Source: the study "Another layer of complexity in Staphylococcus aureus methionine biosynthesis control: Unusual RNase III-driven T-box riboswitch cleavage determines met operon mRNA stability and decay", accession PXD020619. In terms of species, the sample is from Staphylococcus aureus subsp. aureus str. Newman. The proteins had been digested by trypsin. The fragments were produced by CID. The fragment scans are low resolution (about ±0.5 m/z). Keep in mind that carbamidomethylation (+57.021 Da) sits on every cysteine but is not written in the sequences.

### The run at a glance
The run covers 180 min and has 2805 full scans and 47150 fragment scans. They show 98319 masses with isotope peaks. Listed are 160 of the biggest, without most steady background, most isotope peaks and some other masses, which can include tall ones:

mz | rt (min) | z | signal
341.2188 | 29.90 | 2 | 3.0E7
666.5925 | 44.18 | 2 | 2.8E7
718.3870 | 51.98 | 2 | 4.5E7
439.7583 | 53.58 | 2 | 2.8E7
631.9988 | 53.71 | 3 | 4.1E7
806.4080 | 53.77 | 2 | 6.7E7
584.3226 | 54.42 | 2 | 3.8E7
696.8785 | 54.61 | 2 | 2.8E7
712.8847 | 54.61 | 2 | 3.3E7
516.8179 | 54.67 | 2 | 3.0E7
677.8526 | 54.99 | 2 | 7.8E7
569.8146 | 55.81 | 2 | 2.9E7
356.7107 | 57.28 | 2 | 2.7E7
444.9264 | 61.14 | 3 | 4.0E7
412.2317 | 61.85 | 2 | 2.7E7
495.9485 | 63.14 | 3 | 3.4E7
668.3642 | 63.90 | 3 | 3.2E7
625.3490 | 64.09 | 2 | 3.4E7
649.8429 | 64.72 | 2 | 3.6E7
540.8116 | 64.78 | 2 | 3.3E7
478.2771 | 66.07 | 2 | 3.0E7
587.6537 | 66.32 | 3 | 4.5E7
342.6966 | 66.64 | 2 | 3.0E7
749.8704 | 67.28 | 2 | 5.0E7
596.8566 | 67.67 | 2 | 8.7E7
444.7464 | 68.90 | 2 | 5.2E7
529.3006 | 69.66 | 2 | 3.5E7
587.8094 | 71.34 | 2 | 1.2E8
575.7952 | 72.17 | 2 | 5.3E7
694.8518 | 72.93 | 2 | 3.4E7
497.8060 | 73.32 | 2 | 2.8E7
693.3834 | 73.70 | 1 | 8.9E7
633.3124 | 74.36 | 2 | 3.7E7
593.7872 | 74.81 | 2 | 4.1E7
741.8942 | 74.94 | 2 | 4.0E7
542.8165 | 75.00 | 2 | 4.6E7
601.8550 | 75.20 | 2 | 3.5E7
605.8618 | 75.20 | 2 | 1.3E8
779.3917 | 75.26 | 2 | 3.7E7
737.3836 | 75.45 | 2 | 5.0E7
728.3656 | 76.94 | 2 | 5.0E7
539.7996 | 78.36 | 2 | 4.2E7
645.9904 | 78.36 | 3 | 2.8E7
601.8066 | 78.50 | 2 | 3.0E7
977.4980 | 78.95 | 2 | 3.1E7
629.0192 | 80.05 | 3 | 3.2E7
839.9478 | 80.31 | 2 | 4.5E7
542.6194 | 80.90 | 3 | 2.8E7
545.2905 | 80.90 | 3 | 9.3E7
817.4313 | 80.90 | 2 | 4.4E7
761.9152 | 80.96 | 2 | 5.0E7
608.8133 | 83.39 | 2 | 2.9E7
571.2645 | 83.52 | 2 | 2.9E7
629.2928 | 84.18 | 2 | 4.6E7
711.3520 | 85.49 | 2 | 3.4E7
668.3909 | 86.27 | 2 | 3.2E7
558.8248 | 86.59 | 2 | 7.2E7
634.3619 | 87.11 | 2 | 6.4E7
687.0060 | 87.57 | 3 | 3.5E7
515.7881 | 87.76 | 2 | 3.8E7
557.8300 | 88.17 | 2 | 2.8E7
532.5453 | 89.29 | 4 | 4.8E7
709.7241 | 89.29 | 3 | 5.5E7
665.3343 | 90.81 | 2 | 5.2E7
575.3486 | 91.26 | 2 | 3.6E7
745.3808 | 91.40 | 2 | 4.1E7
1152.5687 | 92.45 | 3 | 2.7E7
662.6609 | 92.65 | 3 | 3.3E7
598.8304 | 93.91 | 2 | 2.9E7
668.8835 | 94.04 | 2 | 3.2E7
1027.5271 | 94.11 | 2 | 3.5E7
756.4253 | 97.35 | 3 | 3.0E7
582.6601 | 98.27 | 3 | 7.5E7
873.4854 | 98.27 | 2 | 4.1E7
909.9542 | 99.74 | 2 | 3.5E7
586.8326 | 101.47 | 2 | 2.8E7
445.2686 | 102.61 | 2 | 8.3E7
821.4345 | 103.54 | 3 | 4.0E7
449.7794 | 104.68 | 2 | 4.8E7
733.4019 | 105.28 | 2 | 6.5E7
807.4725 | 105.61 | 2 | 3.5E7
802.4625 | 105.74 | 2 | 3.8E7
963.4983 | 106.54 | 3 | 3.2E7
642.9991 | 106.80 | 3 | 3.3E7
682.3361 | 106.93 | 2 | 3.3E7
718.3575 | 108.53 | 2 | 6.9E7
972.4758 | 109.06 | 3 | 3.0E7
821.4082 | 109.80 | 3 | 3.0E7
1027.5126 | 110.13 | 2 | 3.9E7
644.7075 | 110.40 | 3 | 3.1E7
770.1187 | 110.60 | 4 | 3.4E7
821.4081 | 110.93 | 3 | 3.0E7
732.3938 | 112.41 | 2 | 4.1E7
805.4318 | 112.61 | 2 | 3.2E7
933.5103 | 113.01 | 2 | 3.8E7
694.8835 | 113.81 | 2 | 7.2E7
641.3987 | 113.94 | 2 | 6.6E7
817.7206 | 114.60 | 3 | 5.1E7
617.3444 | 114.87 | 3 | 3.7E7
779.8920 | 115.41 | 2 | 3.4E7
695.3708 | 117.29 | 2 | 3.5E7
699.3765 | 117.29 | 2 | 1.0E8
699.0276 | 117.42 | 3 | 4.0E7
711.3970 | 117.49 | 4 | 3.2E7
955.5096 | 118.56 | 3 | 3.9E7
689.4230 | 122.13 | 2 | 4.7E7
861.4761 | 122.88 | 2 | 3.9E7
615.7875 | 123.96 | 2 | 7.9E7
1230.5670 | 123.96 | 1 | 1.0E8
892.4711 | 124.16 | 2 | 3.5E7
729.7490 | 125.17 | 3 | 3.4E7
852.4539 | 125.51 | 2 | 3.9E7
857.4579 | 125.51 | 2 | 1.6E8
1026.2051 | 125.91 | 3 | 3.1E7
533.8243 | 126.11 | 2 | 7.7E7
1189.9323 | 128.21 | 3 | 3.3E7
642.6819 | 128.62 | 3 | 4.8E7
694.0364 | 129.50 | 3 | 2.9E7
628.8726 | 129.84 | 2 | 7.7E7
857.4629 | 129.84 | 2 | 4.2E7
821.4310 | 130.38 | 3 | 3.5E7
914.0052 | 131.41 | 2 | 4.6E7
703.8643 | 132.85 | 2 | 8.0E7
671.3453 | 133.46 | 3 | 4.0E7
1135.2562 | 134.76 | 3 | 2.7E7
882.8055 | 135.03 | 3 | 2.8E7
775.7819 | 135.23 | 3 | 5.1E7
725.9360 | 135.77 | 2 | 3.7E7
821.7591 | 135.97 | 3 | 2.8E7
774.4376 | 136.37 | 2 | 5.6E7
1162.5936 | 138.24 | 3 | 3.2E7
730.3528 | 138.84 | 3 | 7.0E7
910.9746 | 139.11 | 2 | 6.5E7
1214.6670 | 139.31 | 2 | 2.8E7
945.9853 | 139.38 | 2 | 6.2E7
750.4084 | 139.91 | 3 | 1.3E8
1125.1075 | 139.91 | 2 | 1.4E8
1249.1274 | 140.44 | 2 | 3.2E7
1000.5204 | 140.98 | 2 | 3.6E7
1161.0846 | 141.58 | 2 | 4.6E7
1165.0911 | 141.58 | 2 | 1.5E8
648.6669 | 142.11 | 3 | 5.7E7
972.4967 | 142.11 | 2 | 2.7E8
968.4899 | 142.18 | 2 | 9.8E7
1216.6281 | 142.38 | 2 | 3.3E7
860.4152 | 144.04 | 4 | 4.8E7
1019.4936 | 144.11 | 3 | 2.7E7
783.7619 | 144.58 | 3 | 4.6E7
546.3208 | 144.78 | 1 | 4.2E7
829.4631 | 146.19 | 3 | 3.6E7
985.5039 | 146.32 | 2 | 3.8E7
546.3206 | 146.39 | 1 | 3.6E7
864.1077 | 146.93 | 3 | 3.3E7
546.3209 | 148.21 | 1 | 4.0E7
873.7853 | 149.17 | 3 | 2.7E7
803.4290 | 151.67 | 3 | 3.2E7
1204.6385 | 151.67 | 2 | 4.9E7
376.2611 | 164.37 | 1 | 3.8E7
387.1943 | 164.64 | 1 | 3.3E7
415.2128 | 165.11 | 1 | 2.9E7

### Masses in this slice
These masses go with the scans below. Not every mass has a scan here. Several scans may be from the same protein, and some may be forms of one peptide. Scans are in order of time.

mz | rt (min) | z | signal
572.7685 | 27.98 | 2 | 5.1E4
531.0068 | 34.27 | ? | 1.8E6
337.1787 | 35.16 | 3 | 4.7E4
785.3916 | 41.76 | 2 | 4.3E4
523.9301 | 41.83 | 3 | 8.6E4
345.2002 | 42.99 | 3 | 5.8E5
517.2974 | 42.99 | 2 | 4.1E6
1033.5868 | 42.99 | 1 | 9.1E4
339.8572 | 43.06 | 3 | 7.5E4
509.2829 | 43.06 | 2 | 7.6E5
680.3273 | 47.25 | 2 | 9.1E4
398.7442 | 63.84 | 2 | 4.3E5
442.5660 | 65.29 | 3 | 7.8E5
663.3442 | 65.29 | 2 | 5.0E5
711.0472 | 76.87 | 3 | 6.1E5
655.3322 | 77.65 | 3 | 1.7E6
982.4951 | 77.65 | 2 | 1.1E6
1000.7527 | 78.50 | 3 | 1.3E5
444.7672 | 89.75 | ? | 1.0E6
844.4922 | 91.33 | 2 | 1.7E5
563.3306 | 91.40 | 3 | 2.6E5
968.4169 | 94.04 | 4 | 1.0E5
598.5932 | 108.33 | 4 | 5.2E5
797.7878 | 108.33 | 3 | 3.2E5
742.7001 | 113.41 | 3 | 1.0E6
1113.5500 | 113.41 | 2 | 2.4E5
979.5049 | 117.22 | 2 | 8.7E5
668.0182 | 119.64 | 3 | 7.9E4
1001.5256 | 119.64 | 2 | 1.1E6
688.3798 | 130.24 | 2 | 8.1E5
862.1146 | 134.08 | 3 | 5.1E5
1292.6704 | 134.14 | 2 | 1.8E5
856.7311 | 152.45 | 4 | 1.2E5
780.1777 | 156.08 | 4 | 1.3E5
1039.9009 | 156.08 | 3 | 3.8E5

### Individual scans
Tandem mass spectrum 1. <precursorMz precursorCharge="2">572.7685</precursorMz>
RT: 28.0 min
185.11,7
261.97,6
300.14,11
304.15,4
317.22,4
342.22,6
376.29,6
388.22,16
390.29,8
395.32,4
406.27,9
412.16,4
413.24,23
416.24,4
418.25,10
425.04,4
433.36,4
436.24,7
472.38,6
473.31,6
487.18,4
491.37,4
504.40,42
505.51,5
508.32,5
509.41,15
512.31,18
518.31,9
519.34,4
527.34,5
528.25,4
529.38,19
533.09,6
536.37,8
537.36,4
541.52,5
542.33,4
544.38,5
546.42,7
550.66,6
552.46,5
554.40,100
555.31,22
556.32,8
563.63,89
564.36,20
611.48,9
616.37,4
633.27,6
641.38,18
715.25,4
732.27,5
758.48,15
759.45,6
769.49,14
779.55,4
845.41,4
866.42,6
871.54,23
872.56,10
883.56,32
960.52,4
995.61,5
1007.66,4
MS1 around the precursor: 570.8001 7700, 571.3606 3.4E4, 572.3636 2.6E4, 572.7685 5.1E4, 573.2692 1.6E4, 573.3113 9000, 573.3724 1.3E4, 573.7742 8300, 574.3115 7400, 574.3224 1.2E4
Peptide call: CTNQEVIDR[Label:13C(6)15N(4)]
Assignment confidence: confident, 99%
From: Probable malate:quinone oxidoreductase 1 (mqo1, P65421)
Peak assignments: precursor-H2O(2+) (563.63) | b(4) (504.40) | y(7) (883.56) | y(3) (413.24) | y(4) (512.31) | y(5) (641.38) | y(6) (769.49) | y(2) (300.14) | y(1) (185.11) | b(5) (633.27) | y(7)-NH3 (866.42) | b(4) isotope (505.51) | b(6) (732.27) | b(4)-NH3 (487.18) | b(6)-NH3 (715.25) | b(8) (960.52) | b(7) (845.41) | y(3)-H2O (395.32)

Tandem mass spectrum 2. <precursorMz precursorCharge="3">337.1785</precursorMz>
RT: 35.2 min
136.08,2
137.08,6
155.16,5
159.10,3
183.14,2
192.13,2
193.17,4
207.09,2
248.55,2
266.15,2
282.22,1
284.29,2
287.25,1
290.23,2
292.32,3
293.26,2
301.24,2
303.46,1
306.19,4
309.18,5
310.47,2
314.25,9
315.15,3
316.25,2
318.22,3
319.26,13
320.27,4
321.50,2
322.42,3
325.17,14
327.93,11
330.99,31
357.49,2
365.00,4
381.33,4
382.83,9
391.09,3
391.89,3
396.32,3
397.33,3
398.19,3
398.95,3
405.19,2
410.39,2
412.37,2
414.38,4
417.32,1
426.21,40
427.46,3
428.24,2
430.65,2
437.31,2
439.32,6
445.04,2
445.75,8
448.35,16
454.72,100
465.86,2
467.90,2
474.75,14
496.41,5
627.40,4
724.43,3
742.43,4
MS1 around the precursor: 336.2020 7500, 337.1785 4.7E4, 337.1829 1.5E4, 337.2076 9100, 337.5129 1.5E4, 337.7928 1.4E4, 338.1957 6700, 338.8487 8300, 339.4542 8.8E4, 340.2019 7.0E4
Peptide call: TGSHMDLIK[Label:13C(6)15N(2)]
Assignment confidence: confident, 99%
From: Probable malate:quinone oxidoreductase 1 (mqo1, P65421)
Peak assignments: y(8)(2+) (454.72) | y(7)(2+) (426.21) | precursor-H2O(3+) (330.99) | y(6)(2+) (382.83) | y(5)(2+) (314.25) | y(4) (496.41) | y(1) (155.16) | y(5) (627.40) | b(7) (742.43) | y(3) (381.33) | b(2) (159.10)

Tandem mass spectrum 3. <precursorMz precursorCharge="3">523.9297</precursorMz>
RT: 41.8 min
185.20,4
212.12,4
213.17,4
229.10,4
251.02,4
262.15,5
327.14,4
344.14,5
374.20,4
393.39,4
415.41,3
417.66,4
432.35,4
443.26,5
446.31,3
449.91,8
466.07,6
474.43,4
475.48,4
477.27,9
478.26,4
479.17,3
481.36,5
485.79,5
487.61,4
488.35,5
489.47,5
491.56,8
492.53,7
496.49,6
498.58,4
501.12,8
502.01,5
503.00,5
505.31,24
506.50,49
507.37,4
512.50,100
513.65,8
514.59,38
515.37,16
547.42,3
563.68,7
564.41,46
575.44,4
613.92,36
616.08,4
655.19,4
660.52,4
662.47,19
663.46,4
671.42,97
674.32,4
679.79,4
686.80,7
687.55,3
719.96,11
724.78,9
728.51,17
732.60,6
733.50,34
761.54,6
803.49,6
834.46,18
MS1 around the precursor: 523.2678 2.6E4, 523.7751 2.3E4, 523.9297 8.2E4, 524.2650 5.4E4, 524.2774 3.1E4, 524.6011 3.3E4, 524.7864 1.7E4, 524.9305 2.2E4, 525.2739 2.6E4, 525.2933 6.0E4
Peptide call: NNDVTQHVSYVASK[Label:13C(6)15N(2)]
Assignment confidence: confident, 99%
From: Cytidylate kinase (cmk, A6QH26)
Peak assignments: y(12)(2+) (671.42) | y(10)(2+) (564.41) | y(11)(2+) (613.92) | y(6) (662.47) | y(13)(2+) (728.51) | y(8)(2+) (449.91) | y(7) (761.54) | b(4) (443.26) | b(3) (344.14) | y(5) (575.44) | b(2) (229.10) | y(6) isotope (663.46)

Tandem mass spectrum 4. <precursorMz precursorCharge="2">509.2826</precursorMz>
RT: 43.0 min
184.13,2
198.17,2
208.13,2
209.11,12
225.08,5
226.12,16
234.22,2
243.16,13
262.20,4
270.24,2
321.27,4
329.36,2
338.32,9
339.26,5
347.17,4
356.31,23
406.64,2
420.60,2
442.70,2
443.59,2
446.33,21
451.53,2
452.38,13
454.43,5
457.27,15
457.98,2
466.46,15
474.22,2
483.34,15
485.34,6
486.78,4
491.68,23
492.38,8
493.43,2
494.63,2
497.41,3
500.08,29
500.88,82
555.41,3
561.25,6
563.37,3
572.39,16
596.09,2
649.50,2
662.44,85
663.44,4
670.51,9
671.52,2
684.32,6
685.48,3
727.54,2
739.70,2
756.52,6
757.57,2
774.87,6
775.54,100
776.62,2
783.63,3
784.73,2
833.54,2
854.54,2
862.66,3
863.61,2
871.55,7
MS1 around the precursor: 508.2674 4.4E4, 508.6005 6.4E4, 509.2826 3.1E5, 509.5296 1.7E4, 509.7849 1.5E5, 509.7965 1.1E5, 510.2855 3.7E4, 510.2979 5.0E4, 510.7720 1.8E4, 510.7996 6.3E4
Peptide call: NKITDAIDK
Assignment confidence: confident, 99%
From: a variant or close relative of CsbD family protein (GF572_07950, A0A6A8FZF4)
Peak assignments: y(7) (775.54) | y(6) (662.44) | b(3) (356.31) | y(4) (446.33) | b(2)-NH3 (226.12) | b(5) (572.39) | b(4) (457.27) | b(2) (243.16) | y(8)(2+) (452.38) | b(3)-H2O (338.32) | b(8) (871.55) | b(7) (756.52) | y(2) (262.20) | y(6) isotope (663.44) | b(5)-NH3 (555.41) | y(7) isotope (776.62) | b(8)-NH3 (854.54)

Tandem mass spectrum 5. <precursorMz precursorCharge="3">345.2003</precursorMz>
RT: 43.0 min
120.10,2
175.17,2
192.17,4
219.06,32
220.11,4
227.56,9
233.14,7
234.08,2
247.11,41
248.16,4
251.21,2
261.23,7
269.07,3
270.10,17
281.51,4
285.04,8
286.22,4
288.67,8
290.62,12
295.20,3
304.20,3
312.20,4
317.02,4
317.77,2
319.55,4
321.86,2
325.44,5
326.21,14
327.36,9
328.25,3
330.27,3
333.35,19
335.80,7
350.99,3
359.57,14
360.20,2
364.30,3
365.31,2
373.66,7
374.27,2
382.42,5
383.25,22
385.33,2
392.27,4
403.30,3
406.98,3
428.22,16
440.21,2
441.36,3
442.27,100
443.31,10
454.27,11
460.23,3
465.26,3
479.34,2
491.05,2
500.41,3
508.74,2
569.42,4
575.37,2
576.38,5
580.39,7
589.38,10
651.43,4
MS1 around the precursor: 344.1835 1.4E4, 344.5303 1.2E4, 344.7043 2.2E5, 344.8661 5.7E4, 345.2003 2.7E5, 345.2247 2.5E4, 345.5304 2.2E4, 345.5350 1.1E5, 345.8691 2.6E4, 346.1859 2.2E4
Peptide call: NK[Label:13C(6)15N(2)]ITDAIDK[Label:13C(6)15N(2)]
Assignment confidence: confident, 99%
From: a variant or close relative of CsbD family protein (GF572_07950, A0A6A8FZF4)
Peak assignments: y(3) (383.25) | y(2) (270.10) | b(6)(2+) (326.21) | b(5)(2+) (290.62) | y(4) (454.27) | y(4)(2+) (227.56) | b(5) (580.39) | b(6) (651.43) | y(5) (569.42) | b(4) (465.26) | b(3) (364.30) | b(2) (251.21)

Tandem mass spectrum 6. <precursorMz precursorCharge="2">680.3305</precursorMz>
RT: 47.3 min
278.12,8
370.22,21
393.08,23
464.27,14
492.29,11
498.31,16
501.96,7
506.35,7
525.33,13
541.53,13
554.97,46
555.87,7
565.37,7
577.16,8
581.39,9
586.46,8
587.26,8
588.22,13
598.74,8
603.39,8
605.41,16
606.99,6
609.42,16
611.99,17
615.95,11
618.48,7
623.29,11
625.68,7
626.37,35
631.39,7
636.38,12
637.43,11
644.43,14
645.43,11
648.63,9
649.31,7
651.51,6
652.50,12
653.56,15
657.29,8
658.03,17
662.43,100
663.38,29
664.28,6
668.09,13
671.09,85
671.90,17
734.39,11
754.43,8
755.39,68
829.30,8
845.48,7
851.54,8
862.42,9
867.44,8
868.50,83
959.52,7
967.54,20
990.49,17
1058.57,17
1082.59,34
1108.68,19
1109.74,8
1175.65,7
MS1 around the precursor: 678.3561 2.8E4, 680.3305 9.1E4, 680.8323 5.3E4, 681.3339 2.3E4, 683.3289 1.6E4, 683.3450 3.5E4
Peptide call: YNDVLEQQGQR[Label:13C(6)15N(4)]
Assignment confidence: confident, 99%
From: Glucosamine-6-phosphate deaminase (nagB, A6QEM2)
Peak assignments: precursor-H2O(2+) (671.09) | y(7) (868.50) | y(6) (755.39) | y(5) (626.37) | y(9) (1082.59) | b(3) (393.08) | y(3) (370.22) | y(8) (967.54) | b(8) (990.49) | b(5) (605.41) | y(4) (498.31) | a(4) (464.27) | b(5)-NH3 (588.22) | b(4) (492.29) | b(6) (734.39) | b(7) (862.42) | b(5)-H2O (587.26) | y(10)(2+) (598.74) | b(2) (278.12) | y(7)-NH3 (851.54) | b(10) (1175.65) | b(7)-NH3 (845.48)

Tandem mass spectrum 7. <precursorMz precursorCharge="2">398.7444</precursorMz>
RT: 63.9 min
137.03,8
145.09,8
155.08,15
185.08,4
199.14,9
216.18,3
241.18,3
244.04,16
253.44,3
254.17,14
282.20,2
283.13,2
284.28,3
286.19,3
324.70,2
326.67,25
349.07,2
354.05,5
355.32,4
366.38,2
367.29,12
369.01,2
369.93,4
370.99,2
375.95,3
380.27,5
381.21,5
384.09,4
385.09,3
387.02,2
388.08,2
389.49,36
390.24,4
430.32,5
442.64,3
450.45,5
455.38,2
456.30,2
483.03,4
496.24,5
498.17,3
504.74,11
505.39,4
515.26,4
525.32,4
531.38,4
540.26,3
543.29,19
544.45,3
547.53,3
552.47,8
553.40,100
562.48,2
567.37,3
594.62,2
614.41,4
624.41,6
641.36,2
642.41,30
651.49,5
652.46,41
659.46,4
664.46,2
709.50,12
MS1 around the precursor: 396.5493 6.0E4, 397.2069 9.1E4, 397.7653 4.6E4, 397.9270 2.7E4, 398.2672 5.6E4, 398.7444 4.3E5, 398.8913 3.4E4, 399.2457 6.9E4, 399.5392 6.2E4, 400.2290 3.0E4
Peptide call: SGVWLVK[Label:13C(6)15N(2)]
Assignment confidence: confident, 99%
From: a variant or close relative of Probable malate:quinone oxidoreductase 1 (mqo1, P65421)
Peak assignments: y(4) (553.40) | y(5) (652.46) | precursor-H2O(2+) (389.49) | b(6) (642.41) | y(5)(2+) (326.67) | b(5) (543.29) | b(3) (244.04) | y(1) (155.08) | y(2) (254.17) | y(3) (367.29) | y(6) (709.50) | b(2) (145.09) | b(6)-H2O (624.41) | b(4) (430.32) | a(6) (614.41) | b(5)-H2O (525.32) | a(3) (216.18) | b(5) isotope (544.45)

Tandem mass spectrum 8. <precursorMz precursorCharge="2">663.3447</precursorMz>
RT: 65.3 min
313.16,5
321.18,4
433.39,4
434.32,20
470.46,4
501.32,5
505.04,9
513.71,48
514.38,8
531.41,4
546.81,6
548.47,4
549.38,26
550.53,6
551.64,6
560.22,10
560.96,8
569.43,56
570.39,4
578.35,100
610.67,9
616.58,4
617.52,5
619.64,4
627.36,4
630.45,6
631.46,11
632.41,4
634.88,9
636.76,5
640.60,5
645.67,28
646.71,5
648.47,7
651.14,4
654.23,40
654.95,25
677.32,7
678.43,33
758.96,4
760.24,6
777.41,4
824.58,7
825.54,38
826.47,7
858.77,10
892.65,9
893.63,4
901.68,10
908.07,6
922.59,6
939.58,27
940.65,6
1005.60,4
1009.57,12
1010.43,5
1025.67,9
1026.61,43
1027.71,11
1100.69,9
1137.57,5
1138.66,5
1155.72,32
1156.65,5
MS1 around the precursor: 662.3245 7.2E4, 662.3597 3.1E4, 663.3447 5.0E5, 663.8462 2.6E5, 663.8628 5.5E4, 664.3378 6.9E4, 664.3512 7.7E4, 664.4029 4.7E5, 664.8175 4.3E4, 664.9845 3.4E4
Peptide call: GIESNFEDLK[Label:13C(6)15N(2)]R[Label:13C(6)15N(4)]
Assignment confidence: confident, 99%
From: Cytidylate kinase (cmk, A6QH26)
Peak assignments: y(9)(2+) (578.35) | y(9)-H2O(2+) (569.43) | y(8)(2+) (513.71) | y(8) (1026.61) | precursor-H2O(2+) (654.23) | y(6) (825.54) | y(5) (678.43) | y(9) (1155.72) | y(7) (939.58) | y(4) (549.38) | y(3) (434.32) | y(8)-NH3 (1009.57) | y(8) isotope (1027.71) | y(8)-H2O(2+) (505.04) | y(10)(2+) (634.88) | y(6) isotope (826.47) | b(6) (648.47) | b(6)-H2O (630.45) | y(7)-NH3 (922.59) | y(7) isotope (940.65) | y(4) isotope (550.53) | y(9)-H2O (1137.57) | b(5) (501.32) | y(8)-NH3 isotope (1010.43) | y(9) isotope (1156.65) | y(7)(2+) (470.46) | b(9) (1005.60) | y(4)-H2O (531.41) | b(7) (777.41) | y(2) (321.18)

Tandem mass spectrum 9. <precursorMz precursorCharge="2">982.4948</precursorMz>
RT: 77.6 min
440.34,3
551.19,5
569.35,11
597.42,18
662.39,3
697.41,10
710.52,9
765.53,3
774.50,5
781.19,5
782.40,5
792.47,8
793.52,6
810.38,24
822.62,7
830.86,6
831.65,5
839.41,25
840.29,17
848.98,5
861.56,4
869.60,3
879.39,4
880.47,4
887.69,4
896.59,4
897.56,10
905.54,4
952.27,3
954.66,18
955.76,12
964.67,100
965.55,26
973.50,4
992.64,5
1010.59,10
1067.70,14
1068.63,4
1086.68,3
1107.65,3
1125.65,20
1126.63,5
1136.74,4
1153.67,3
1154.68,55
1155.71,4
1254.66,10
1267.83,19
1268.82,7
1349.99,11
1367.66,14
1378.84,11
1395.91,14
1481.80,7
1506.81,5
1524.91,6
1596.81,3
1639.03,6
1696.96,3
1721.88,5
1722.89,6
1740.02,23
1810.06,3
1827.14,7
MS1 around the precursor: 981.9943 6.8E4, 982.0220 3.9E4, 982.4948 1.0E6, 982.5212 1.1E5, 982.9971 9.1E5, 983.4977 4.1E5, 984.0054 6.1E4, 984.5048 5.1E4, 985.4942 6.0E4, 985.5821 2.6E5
Peptide call: HSTNEQLSLDEINNTIK[Label:13C(6)15N(2)]
Assignment confidence: confident, 99%
From: Divalent metal cation transporter MntH (mntH, A6QFW1)
Peak assignments: y(10) (1154.68) | y(7) (839.41) | b(7) (810.38) | y(15) (1740.02) | b(10) (1125.65) | y(11) (1267.83) | y(8) (954.66) | y(5) (597.42) | y(7) isotope (840.29) | y(9) (1067.70) | b(12) (1367.66) | y(12) (1395.91) | y(8) isotope (955.76) | y(12)-NH3 (1378.84) | b(5) (569.35) | b(11) (1254.66) | b(9) (1010.59) | b(8) (897.56) | b(6) (697.41) | y(6) (710.52) | b(7)-H2O (792.47) | y(11) isotope (1268.82) | y(7)-NH3 (822.62) | y(16) (1827.14) | b(13) (1481.80) | y(15)-NH3 (1722.89) | y(14) (1639.03) | y(13) (1524.91) | a(7) (782.40) | b(9)-H2O (992.64) | y(13)-H2O (1506.81) | b(15)(2+) (848.98) | b(10) isotope (1126.63) | b(5)-H2O (551.19) | y(15)-H2O(2+) (861.56) | y(10) isotope (1155.71) | precursor-H2O(2+) (973.50) | y(9) isotope (1068.63) | y(10)-H2O (1136.74) | b(15) (1696.96) | b(10)-H2O (1107.65) | b(4) (440.34) | a(8) (869.60)

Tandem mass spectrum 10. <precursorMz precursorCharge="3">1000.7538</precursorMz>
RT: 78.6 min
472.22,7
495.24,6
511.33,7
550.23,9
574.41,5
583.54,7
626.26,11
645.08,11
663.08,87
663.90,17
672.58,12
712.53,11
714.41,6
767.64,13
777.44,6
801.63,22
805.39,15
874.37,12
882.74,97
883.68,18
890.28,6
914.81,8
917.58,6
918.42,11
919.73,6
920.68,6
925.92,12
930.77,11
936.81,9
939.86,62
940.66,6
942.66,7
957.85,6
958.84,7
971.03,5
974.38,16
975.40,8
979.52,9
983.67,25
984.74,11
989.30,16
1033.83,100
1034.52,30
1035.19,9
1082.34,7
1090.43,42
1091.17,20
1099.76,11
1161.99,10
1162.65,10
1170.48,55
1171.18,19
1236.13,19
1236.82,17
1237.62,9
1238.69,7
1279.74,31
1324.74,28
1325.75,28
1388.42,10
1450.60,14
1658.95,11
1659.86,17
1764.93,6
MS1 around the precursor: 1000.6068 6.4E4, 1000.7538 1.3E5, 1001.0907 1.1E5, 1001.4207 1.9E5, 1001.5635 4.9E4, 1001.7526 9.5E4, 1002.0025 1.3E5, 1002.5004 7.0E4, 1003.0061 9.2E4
Peptide call: EPGCSMCLGMNPDQVPEGVHCASTSNR[Label:13C(6)15N(4)]
Assignment confidence: fairly confident, 90%
From: 3-isopropylmalate dehydratase large subunit (leuC, A6QIQ5)
Peak assignments: y(19)(2+) (1033.83) | y(16)(2+) (882.74) | y(12)(2+) (663.08) | y(17)(2+) (939.86) | y(21)(2+) (1170.48) | y(20)(2+) (1090.43) | y(12) isotope (1325.75) | y(12) (1324.74) | b(9)-H2O (974.38) | y(7) (805.39) | y(13)(2+) (712.53) | b(9)-H2O isotope (975.40) | y(26)(3+) (957.85) | y(5) (574.41)

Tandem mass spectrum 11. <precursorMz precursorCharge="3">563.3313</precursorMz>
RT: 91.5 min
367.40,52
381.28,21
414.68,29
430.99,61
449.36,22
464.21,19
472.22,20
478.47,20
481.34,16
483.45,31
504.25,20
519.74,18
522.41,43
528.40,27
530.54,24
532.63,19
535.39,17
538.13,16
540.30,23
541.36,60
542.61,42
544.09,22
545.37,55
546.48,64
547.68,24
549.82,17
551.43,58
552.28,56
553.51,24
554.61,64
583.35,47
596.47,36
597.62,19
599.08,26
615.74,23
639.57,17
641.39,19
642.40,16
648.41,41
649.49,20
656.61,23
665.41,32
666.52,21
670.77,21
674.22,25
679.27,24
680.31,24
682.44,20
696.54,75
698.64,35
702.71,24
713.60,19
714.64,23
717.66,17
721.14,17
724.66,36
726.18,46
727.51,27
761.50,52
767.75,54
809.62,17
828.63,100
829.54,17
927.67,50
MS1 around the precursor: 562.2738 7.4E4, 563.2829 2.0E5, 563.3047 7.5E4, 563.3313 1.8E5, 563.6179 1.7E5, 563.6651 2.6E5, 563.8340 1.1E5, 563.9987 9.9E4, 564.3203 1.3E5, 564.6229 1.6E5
Peptide call: SVK[Label:13C(6)15N(2)]PNNIVTMLSAGIK[Label:13C(6)15N(2)]
Assignment confidence: confident, 99%
From: Probable malate:quinone oxidoreductase 1 (mqo1, P65421)
Peak assignments: y(8) (828.63) | b(8)(2+) (430.99) | b(15)(2+) (767.75) | b(7) (761.50) | y(9) (927.67) | b(6) (648.41) | y(6) (596.47) | y(5) (483.45) | y(7) (727.51) | b(7)(2+) (381.28) | b(13)(2+) (682.44) | b(6) isotope (649.49) | y(6) isotope (597.62) | y(8) isotope (829.54) | b(9)(2+) (481.34)

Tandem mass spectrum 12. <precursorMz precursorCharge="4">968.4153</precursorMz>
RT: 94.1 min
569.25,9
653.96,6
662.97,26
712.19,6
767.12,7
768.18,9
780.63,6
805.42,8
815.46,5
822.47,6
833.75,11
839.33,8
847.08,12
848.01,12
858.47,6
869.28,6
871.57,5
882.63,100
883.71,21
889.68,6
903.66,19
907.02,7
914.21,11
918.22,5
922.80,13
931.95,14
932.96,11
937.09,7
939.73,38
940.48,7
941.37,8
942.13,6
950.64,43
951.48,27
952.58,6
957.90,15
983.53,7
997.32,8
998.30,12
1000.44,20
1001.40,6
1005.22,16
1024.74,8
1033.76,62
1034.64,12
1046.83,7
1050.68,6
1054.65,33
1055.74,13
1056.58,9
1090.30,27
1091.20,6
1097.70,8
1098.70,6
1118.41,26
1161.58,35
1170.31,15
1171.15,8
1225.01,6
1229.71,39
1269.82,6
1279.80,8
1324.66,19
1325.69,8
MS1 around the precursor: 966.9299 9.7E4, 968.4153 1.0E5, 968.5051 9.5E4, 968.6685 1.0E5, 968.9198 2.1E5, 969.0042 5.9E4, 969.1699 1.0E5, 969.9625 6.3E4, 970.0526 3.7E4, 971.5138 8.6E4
Relative to scan 10, the neutral mass is about 870.39 Da heavier. The peaks in common include that scan's y(12), y(12)(2+), y(16)(2+), y(17)(2+), y(19)(2+), y(20)(2+), y(21)(2+) and y(26)(3+).
Peptide call: NAGFEWR[Label:13C(6)15N(4)]EPGCSMCLGMNPDQVPEGVHCASTSNR[Label:13C(6)15N(4)]
Assignment confidence: confident, 99%
From: 3-isopropylmalate dehydratase large subunit (leuC, A6QIQ5)
Peak assignments: y(16)(2+) (882.63) | y(19)(2+) (1033.76) | b(33)(3+) (1229.71) | y(17)(2+) (939.73) | b(18)(2+) (1054.65) | y(20)(2+) (1090.30) | y(12)(2+) (662.97) | y(29)(3+) (1118.41) | b(8) (1000.44) | b(15)(2+) (903.66) | y(12) (1324.66) | y(18)(2+) (1005.22) | y(26)(3+) (957.90) | y(21)(2+) (1170.31) | b(16)(2+) (931.95) | b(14)(2+) (847.08) | b(17)(2+) (997.32) | y(12) isotope (1325.69) | y(7) (805.42) | b(9) (1097.70) | b(8) isotope (1001.40) | b(7) (871.57)

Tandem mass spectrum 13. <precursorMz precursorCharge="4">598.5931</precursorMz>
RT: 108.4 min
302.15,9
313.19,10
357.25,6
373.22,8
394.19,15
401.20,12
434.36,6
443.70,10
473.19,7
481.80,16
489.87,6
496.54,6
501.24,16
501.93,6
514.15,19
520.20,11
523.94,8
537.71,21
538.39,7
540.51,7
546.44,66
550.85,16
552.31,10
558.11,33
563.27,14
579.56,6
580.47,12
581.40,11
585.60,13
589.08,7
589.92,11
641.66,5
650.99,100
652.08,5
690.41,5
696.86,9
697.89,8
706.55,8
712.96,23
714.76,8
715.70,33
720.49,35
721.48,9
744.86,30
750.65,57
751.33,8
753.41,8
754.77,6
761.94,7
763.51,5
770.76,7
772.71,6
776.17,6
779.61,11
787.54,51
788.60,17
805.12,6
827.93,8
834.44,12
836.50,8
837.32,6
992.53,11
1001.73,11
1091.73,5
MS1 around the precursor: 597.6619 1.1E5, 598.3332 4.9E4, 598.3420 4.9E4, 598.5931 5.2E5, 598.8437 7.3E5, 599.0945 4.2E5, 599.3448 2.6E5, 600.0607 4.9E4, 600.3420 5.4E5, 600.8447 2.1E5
Peptide call: AAITHLLNQEISVDVPATLLHK[Label:13C(6)15N(2)]
Assignment confidence: confident, 99%
From: Glucosamine-6-phosphate deaminase (nagB, A6QEM2)
Peak assignments: y(12)(2+) (650.99) | b(10)(2+) (546.44) | y(20)(3+) (750.65) | y(7) (787.54) | b(7) (720.49) | y(13)(2+) (715.70) | y(15)(3+) (558.11) | y(19)(3+) (712.96) | y(7) isotope (788.60) | b(9)(2+) (481.80) | y(9)(2+) or y(4)-NH3 (501.24) | y(10)(2+) (550.85) | y(11)-H2O(2+) (585.60) | b(8) (834.44) | y(14)(3+) (520.20) | y(14)(2+) (779.61) | y(9) (1001.73) | b(7) isotope (721.48) | y(15)(2+) (836.50) | b(14)(2+) (753.41) | b(4) (357.25) | b(10) (1091.73) | y(6) (690.41)

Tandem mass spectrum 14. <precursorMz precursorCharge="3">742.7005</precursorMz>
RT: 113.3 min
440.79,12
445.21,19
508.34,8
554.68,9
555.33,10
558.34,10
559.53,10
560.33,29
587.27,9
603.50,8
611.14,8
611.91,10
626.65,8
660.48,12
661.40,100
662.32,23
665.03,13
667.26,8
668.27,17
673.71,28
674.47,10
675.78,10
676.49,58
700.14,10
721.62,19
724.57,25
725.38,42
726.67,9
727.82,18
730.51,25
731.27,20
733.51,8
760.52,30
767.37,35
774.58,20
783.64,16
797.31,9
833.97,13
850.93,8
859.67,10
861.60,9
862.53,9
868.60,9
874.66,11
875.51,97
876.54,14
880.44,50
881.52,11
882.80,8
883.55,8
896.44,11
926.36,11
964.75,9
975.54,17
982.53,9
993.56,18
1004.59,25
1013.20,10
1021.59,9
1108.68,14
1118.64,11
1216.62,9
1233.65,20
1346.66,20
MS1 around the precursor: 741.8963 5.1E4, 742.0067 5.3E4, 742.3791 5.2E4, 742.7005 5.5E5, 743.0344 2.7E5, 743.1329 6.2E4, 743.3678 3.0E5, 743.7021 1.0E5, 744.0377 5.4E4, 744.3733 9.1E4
Peptide call: ADK[Label:13C(6)15N(2)]GQCVILDNEDVTDFLR[Label:13C(6)15N(4)]
Assignment confidence: confident, 99%
From: Cytidylate kinase (cmk, A6QH26)
Peak assignments: y(5) (661.40) | y(7) (875.51) | b(12)(2+) (676.49) | b(8) (880.44) | b(7) (767.37) | y(6) (760.52) | y(4) (560.33) | y(12)(2+) (730.51) | y(8) (1004.59) | y(5) isotope (662.32) | y(10) (1233.65) | y(11) (1346.66) | b(14)-H2O(2+) (774.58) | y(3) (445.21) | b(9) (993.56) | b(6) (668.27) | b(9)-H2O (975.54) | b(14)(2+) (783.64) | b(10) (1108.68) | y(7) isotope (876.54) | b(15)(2+) (833.97) | b(8)(2+) (440.79) | y(9) (1118.64) | b(8) isotope (881.52) | b(11)(2+) (611.91) | b(18)(2+) (1021.59) | b(5) (508.34)

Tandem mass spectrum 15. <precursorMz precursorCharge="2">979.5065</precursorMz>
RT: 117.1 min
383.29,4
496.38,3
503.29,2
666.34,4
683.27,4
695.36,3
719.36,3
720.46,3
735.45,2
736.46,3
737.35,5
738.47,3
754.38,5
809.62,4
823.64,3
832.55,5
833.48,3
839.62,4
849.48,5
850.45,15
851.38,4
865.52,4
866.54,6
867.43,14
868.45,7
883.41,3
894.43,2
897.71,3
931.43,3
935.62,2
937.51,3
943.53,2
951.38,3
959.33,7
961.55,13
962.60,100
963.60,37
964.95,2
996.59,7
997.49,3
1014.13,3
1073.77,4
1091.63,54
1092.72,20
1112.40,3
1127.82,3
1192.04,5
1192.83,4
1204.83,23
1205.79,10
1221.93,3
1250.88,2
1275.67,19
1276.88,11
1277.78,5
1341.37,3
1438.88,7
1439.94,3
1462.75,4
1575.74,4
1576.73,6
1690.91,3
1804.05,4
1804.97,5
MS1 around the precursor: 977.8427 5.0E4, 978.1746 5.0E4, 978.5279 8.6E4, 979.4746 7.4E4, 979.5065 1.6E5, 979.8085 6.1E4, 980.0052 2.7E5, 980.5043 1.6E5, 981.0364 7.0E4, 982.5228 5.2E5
Peptide call: FNEEYALEPQQLIDIK[Label:13C(6)15N(2)]
Assignment confidence: confident, 99%
From: 5'-3' exonuclease (NWMN_1350, A0A0H3K8J5)
Peak assignments: y(8) (962.60) | y(9) (1091.63) | y(8) isotope (963.60) | y(10) (1204.83) | y(9) isotope (1092.72) | y(11) (1275.67) | b(7)-NH3 (850.45) | b(7) (867.43) | y(10) isotope (1205.79) | y(12) (1438.88) | b(8) (996.59) | b(7) isotope (868.45) | b(7)-H2O (849.48) | b(6) (754.38) | b(6)-NH3 (737.35) | b(15) isotope (1804.97) | b(13) (1575.74) | y(9)-H2O (1073.77) | b(15) (1804.05) | b(5) (683.27) | y(3) (383.29) | b(7)-NH3 isotope (851.38) | b(5)-NH3 (666.34) | y(7) (865.52) | b(12) (1462.75) | b(8) isotope (997.49) | b(14) (1690.91) | b(6)-H2O (736.46) | b(6)-NH3 isotope (738.47) | y(12) isotope (1439.94) | y(4) (496.38) | b(4)-NH3 (503.29)

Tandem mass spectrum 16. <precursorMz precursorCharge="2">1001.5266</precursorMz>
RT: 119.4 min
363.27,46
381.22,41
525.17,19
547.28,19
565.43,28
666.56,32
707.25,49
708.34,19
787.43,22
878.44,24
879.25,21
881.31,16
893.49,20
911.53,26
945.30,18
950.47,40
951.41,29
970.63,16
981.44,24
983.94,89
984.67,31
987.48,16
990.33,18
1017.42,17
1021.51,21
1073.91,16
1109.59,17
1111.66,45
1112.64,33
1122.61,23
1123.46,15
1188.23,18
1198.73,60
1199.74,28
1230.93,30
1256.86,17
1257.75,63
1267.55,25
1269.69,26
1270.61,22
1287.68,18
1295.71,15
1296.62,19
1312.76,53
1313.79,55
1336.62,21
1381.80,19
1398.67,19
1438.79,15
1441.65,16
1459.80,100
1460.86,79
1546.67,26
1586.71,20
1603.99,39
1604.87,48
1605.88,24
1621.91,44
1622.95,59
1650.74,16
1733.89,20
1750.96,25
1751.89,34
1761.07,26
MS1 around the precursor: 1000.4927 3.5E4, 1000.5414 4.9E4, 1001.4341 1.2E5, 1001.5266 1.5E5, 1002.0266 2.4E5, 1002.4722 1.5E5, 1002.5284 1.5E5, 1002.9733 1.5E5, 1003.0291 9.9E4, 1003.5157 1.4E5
Peptide call: IQTSIFNSISNMTAIEPK[Label:13C(6)15N(2)]
Assignment confidence: confident, 99%
From: Uncharacterized protein (NWMN_1430, A0A0H3KGP0)
Peak assignments: y(13) (1459.80) | y(13) isotope (1460.86) | y(11) (1198.73) | y(12) (1312.76) | b(15)-NH3 (1604.87) | y(3)-H2O (363.27) | y(10) (1111.66) | b(15) (1621.91) | y(3) (381.22) | b(15)-H2O (1603.99) | y(10) isotope (1112.64) | y(6) (666.56) | y(11) isotope (1199.74) | y(5) (565.43) | y(8) (911.53) | y(16) (1761.07) | b(16) (1750.96) | b(15)-NH3 isotope (1605.88) | b(7)-NH3 (787.43) | b(12) (1336.62) | y(8)-H2O (893.49) | b(16)-NH3 (1733.89) | y(17)(2+) (945.30) | y(16)(2+) (881.31) | y(12)-NH3 (1295.71)

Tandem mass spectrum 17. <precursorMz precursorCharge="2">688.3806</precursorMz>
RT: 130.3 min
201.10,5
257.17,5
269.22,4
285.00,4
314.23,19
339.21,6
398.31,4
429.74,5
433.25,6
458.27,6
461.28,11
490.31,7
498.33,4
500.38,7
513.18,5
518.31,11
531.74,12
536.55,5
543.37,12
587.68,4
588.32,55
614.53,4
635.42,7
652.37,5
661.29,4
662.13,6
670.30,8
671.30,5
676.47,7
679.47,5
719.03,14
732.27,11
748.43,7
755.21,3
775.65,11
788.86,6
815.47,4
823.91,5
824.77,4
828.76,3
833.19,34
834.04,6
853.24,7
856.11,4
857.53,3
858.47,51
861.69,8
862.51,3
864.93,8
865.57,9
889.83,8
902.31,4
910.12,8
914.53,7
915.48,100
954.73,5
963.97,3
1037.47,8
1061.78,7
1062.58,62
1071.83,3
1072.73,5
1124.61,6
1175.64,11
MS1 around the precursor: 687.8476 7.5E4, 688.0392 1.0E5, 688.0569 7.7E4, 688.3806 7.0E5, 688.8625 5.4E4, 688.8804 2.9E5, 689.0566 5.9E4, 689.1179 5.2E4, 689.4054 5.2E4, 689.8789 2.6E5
Peptide call: SLLFGPFAGFSPK[Label:13C(6)15N(2)]
Assignment confidence: confident, 99%
From: Probable malate:quinone oxidoreductase 1 (mqo1, P65421)
Peak assignments: y(9) (915.48) | y(10) (1062.58) | y(11)(2+) (588.32) | y(8) (858.47) | b(3) (314.23) | y(10)(2+) (531.74) | y(5) (543.37) | b(5) (518.31) | b(4) (461.28) | y(11) (1175.64) | b(10) (1037.47) | b(5)-H2O (500.38) | a(5) (490.31) | y(3) (339.21) | b(11) (1124.61) | a(4) (433.25) | y(9)(2+) (458.27) | precursor-H2O(2+) (679.47) | y(8)(2+) (429.74) | b(2) (201.10) | b(8)-H2O (815.47)

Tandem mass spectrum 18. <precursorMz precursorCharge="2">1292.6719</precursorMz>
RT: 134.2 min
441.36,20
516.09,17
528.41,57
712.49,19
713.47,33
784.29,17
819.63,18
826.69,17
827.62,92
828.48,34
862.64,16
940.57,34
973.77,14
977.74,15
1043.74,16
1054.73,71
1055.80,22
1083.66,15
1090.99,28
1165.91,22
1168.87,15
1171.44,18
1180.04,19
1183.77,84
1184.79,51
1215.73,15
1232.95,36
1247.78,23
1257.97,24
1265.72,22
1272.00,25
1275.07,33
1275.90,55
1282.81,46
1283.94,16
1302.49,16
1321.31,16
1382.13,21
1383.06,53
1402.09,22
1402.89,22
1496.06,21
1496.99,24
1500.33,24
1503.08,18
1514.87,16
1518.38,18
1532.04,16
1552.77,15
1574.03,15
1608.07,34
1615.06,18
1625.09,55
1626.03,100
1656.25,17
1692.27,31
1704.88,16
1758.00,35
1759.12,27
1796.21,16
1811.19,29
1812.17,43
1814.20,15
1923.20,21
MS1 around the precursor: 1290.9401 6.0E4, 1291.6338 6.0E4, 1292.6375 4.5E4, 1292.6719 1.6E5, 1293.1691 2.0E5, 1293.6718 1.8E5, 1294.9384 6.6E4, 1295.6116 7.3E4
Peptide call: LIQQYQSVENVVENIDALSAGQR[Label:13C(6)15N(4)]
Assignment confidence: confident, 99%
From: 5'-3' exonuclease (NWMN_1350, A0A0H3K8J5)
Peak assignments: y(8) (827.62) | y(11) (1183.77) | y(10) (1054.73) | y(5) (528.41) | y(15) (1625.09) | y(11) isotope (1184.79) | y(12) (1282.81) | b(15) (1758.00) | y(9) (940.57) | y(8) isotope (828.48) | y(17) (1811.19) | b(15) isotope (1759.12) | y(14) isotope (1496.99) | y(10) isotope (1055.80) | y(12)-NH3 (1265.72) | y(14) (1496.06) | y(4) (441.36) | y(7) (712.49) | y(21)(2+) (1180.04) | y(16)(2+) (862.64)

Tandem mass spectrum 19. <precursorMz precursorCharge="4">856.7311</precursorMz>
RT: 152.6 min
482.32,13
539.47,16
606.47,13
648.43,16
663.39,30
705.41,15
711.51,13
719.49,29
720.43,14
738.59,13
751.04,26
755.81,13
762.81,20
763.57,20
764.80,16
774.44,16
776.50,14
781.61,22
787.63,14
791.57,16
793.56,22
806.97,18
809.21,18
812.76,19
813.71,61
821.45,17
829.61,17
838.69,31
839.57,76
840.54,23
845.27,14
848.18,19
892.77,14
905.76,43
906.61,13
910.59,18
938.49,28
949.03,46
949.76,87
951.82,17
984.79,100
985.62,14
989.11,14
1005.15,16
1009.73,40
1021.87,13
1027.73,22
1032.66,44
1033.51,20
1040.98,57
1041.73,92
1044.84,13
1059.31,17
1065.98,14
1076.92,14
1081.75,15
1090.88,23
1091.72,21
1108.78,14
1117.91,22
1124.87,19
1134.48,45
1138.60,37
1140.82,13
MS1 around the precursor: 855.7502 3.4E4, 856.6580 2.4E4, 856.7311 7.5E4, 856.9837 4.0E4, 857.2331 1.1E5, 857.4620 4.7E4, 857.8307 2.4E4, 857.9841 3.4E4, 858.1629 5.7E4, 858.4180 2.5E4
Peptide call: LGK[Label:13C(6)15N(2)]VEIAPEVLSVIASIATSEVEGITGHFAELK[Label:13C(6)15N(2)]
Assignment confidence: fairly confident, 90%
From: Uncharacterized protein (NWMN_1430, A0A0H3KGP0)
Peak assignments: y(19)(2+) (984.79) | y(15)(2+) (813.71) | y(20)(2+) (1040.98) | y(18)(2+) (949.03) | y(22)(2+) (1134.48) | y(17)(2+) (905.76) | b(7) (719.49) | y(21)(2+) or b(32)(3+) (1090.88) | y(8) (910.59) | b(6) (648.43) | b(7) isotope (720.43)

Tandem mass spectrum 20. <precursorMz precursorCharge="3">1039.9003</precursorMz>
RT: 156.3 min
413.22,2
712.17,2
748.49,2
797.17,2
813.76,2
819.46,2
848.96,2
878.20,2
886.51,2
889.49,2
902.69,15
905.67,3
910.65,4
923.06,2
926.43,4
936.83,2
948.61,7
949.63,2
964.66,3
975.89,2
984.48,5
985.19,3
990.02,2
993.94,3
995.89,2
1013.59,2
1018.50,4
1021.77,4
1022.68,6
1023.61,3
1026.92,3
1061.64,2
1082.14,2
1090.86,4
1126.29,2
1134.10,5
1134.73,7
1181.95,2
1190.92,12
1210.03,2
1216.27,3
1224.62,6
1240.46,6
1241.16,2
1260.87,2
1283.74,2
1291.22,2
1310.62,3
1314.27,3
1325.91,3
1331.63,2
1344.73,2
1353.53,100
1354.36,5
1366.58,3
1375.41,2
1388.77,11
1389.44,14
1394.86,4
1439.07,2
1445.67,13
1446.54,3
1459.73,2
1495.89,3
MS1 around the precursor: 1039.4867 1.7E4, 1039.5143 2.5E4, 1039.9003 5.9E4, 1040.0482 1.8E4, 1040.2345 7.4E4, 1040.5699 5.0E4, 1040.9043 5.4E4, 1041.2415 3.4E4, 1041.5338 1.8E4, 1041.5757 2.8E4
Compared with scan 19, the neutral mass is about 306.22 Da lighter. Recurring here: scan 19's y(19)(2+) and y(22)(2+). Shifted by that mass: scan 19's b(7) to 413.22 (b(4) here).
Peptide call: VEIAPEVLSVIASIATSEVEGITGHFAELK[Label:13C(6)15N(2)]
Assignment confidence: confident, 99%
From: Uncharacterized protein (NWMN_1430, A0A0H3KGP0)
Peak assignments: y(26)(2+) (1353.53) | y(26)(3+) (902.69) | y(28)(2+) (1445.67) | y(23)(2+) (1190.92) | y(27)(2+) (1388.77) | y(24)(2+) (1240.46) | y(22)(2+) (1134.10) | y(19)(2+) (984.48) | y(21)(2+) (1090.86) | b(26)(2+) (1325.91) | b(4) (413.22) | y(16)(2+) (848.96)

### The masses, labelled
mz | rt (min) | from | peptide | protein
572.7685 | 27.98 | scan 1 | CTNQEVIDR[Label:13C(6)15N(4)] | mqo1
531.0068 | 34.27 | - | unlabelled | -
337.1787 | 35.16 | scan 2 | TGSHMDLIK[Label:13C(6)15N(2)] | mqo1
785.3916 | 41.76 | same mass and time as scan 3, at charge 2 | NNDVTQHVSYVASK[Label:13C(6)15N(2)] | cmk
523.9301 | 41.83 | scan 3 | NNDVTQHVSYVASK[Label:13C(6)15N(2)] | cmk
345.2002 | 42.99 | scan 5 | NK[Label:13C(6)15N(2)]ITDAIDK[Label:13C(6)15N(2)] | a variant or close relative of CsbD family protein (A0A6A8FZF4)
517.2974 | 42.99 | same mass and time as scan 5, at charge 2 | NK[Label:13C(6)15N(2)]ITDAIDK[Label:13C(6)15N(2)] | a variant or close relative of CsbD family protein (A0A6A8FZF4)
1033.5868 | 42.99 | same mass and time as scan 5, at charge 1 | NK[Label:13C(6)15N(2)]ITDAIDK[Label:13C(6)15N(2)] | a variant or close relative of CsbD family protein (A0A6A8FZF4)
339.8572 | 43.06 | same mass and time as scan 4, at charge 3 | NKITDAIDK | a variant or close relative of CsbD family protein (A0A6A8FZF4)
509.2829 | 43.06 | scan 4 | NKITDAIDK | a variant or close relative of CsbD family protein (A0A6A8FZF4)
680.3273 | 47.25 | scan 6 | YNDVLEQQGQR[Label:13C(6)15N(4)] | nagB
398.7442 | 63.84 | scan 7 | SGVWLVK[Label:13C(6)15N(2)] | a variant or close relative of mqo1
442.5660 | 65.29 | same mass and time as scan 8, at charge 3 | GIESNFEDLK[Label:13C(6)15N(2)]R[Label:13C(6)15N(4)] | cmk
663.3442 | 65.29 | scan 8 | GIESNFEDLK[Label:13C(6)15N(2)]R[Label:13C(6)15N(4)] | cmk
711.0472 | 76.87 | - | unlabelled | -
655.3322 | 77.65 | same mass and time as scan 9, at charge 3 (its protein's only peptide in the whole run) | HSTNEQLSLDEINNTIK[Label:13C(6)15N(2)] | mntH (rests on one peptide)
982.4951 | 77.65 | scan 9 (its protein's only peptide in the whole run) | HSTNEQLSLDEINNTIK[Label:13C(6)15N(2)] | mntH (rests on one peptide)
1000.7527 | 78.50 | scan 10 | EPGCSMCLGMNPDQVPEGVHCASTSNR[Label:13C(6)15N(4)] | leuC
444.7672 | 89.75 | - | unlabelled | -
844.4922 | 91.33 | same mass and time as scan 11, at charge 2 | SVK[Label:13C(6)15N(2)]PNNIVTMLSAGIK[Label:13C(6)15N(2)] | mqo1
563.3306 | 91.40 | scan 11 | SVK[Label:13C(6)15N(2)]PNNIVTMLSAGIK[Label:13C(6)15N(2)] | mqo1
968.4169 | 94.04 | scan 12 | NAGFEWR[Label:13C(6)15N(4)]EPGCSMCLGMNPDQVPEGVHCASTSNR[Label:13C(6)15N(4)] | leuC
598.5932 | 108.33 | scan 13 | AAITHLLNQEISVDVPATLLHK[Label:13C(6)15N(2)] | nagB
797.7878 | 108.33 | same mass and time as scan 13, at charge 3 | AAITHLLNQEISVDVPATLLHK[Label:13C(6)15N(2)] | nagB
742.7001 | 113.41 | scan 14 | ADK[Label:13C(6)15N(2)]GQCVILDNEDVTDFLR[Label:13C(6)15N(4)] | cmk
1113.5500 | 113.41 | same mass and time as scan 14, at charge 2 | ADK[Label:13C(6)15N(2)]GQCVILDNEDVTDFLR[Label:13C(6)15N(4)] | cmk
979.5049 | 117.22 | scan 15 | FNEEYALEPQQLIDIK[Label:13C(6)15N(2)] | 5'-3' exonuclease (A0A0H3K8J5)
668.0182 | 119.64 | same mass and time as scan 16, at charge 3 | IQTSIFNSISNMTAIEPK[Label:13C(6)15N(2)] | Uncharacterized protein (A0A0H3KGP0)
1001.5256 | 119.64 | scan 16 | IQTSIFNSISNMTAIEPK[Label:13C(6)15N(2)] | Uncharacterized protein (A0A0H3KGP0)
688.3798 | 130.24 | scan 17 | SLLFGPFAGFSPK[Label:13C(6)15N(2)] | mqo1
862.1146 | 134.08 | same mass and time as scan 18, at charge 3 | LIQQYQSVENVVENIDALSAGQR[Label:13C(6)15N(4)] | 5'-3' exonuclease (A0A0H3K8J5)
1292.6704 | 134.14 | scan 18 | LIQQYQSVENVVENIDALSAGQR[Label:13C(6)15N(4)] | 5'-3' exonuclease (A0A0H3K8J5)
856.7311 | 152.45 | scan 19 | LGK[Label:13C(6)15N(2)]VEIAPEVLSVIASIATSEVEGITGHFAELK[Label:13C(6)15N(2)] | Uncharacterized protein (A0A0H3KGP0)
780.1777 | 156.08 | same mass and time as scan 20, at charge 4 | VEIAPEVLSVIASIATSEVEGITGHFAELK[Label:13C(6)15N(2)] | Uncharacterized protein (A0A0H3KGP0)
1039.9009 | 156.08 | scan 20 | VEIAPEVLSVIASIATSEVEGITGHFAELK[Label:13C(6)15N(2)] | Uncharacterized protein (A0A0H3KGP0)

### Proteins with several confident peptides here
- Scans 1, 2, 7, 11 and 17: 5 peptides of Probable malate:quinone oxidoreductase 1 (mqo1, P65421) or of its close relatives.
- Scans 3, 8 and 14: 3 peptides of Cytidylate kinase (cmk, A6QH26). These scans cover residues 69-101 and 161-171 of its 219 residues.
- Scans 6 and 13: 2 peptides of Glucosamine-6-phosphate deaminase (nagB, A6QEM2). These scans cover residues 117-127 and 205-226 of its 252 residues.
- Scans 10 and 12: 2 peptides of 3-isopropylmalate dehydratase large subunit (leuC, A6QIQ5). These scans cover residues 386-419 of its 456 residues.
- Scans 15 and 18: 2 peptides of 5'-3' exonuclease (NWMN_1350, A0A0H3K8J5). These scans cover residues 168-183 and 207-229 of its 292 residues.
- Scans 16, 19 and 20: 3 peptides of Uncharacterized protein (NWMN_1430, A0A0H3KGP0). These scans cover residues 12-44 and 90-107 of its 120 residues.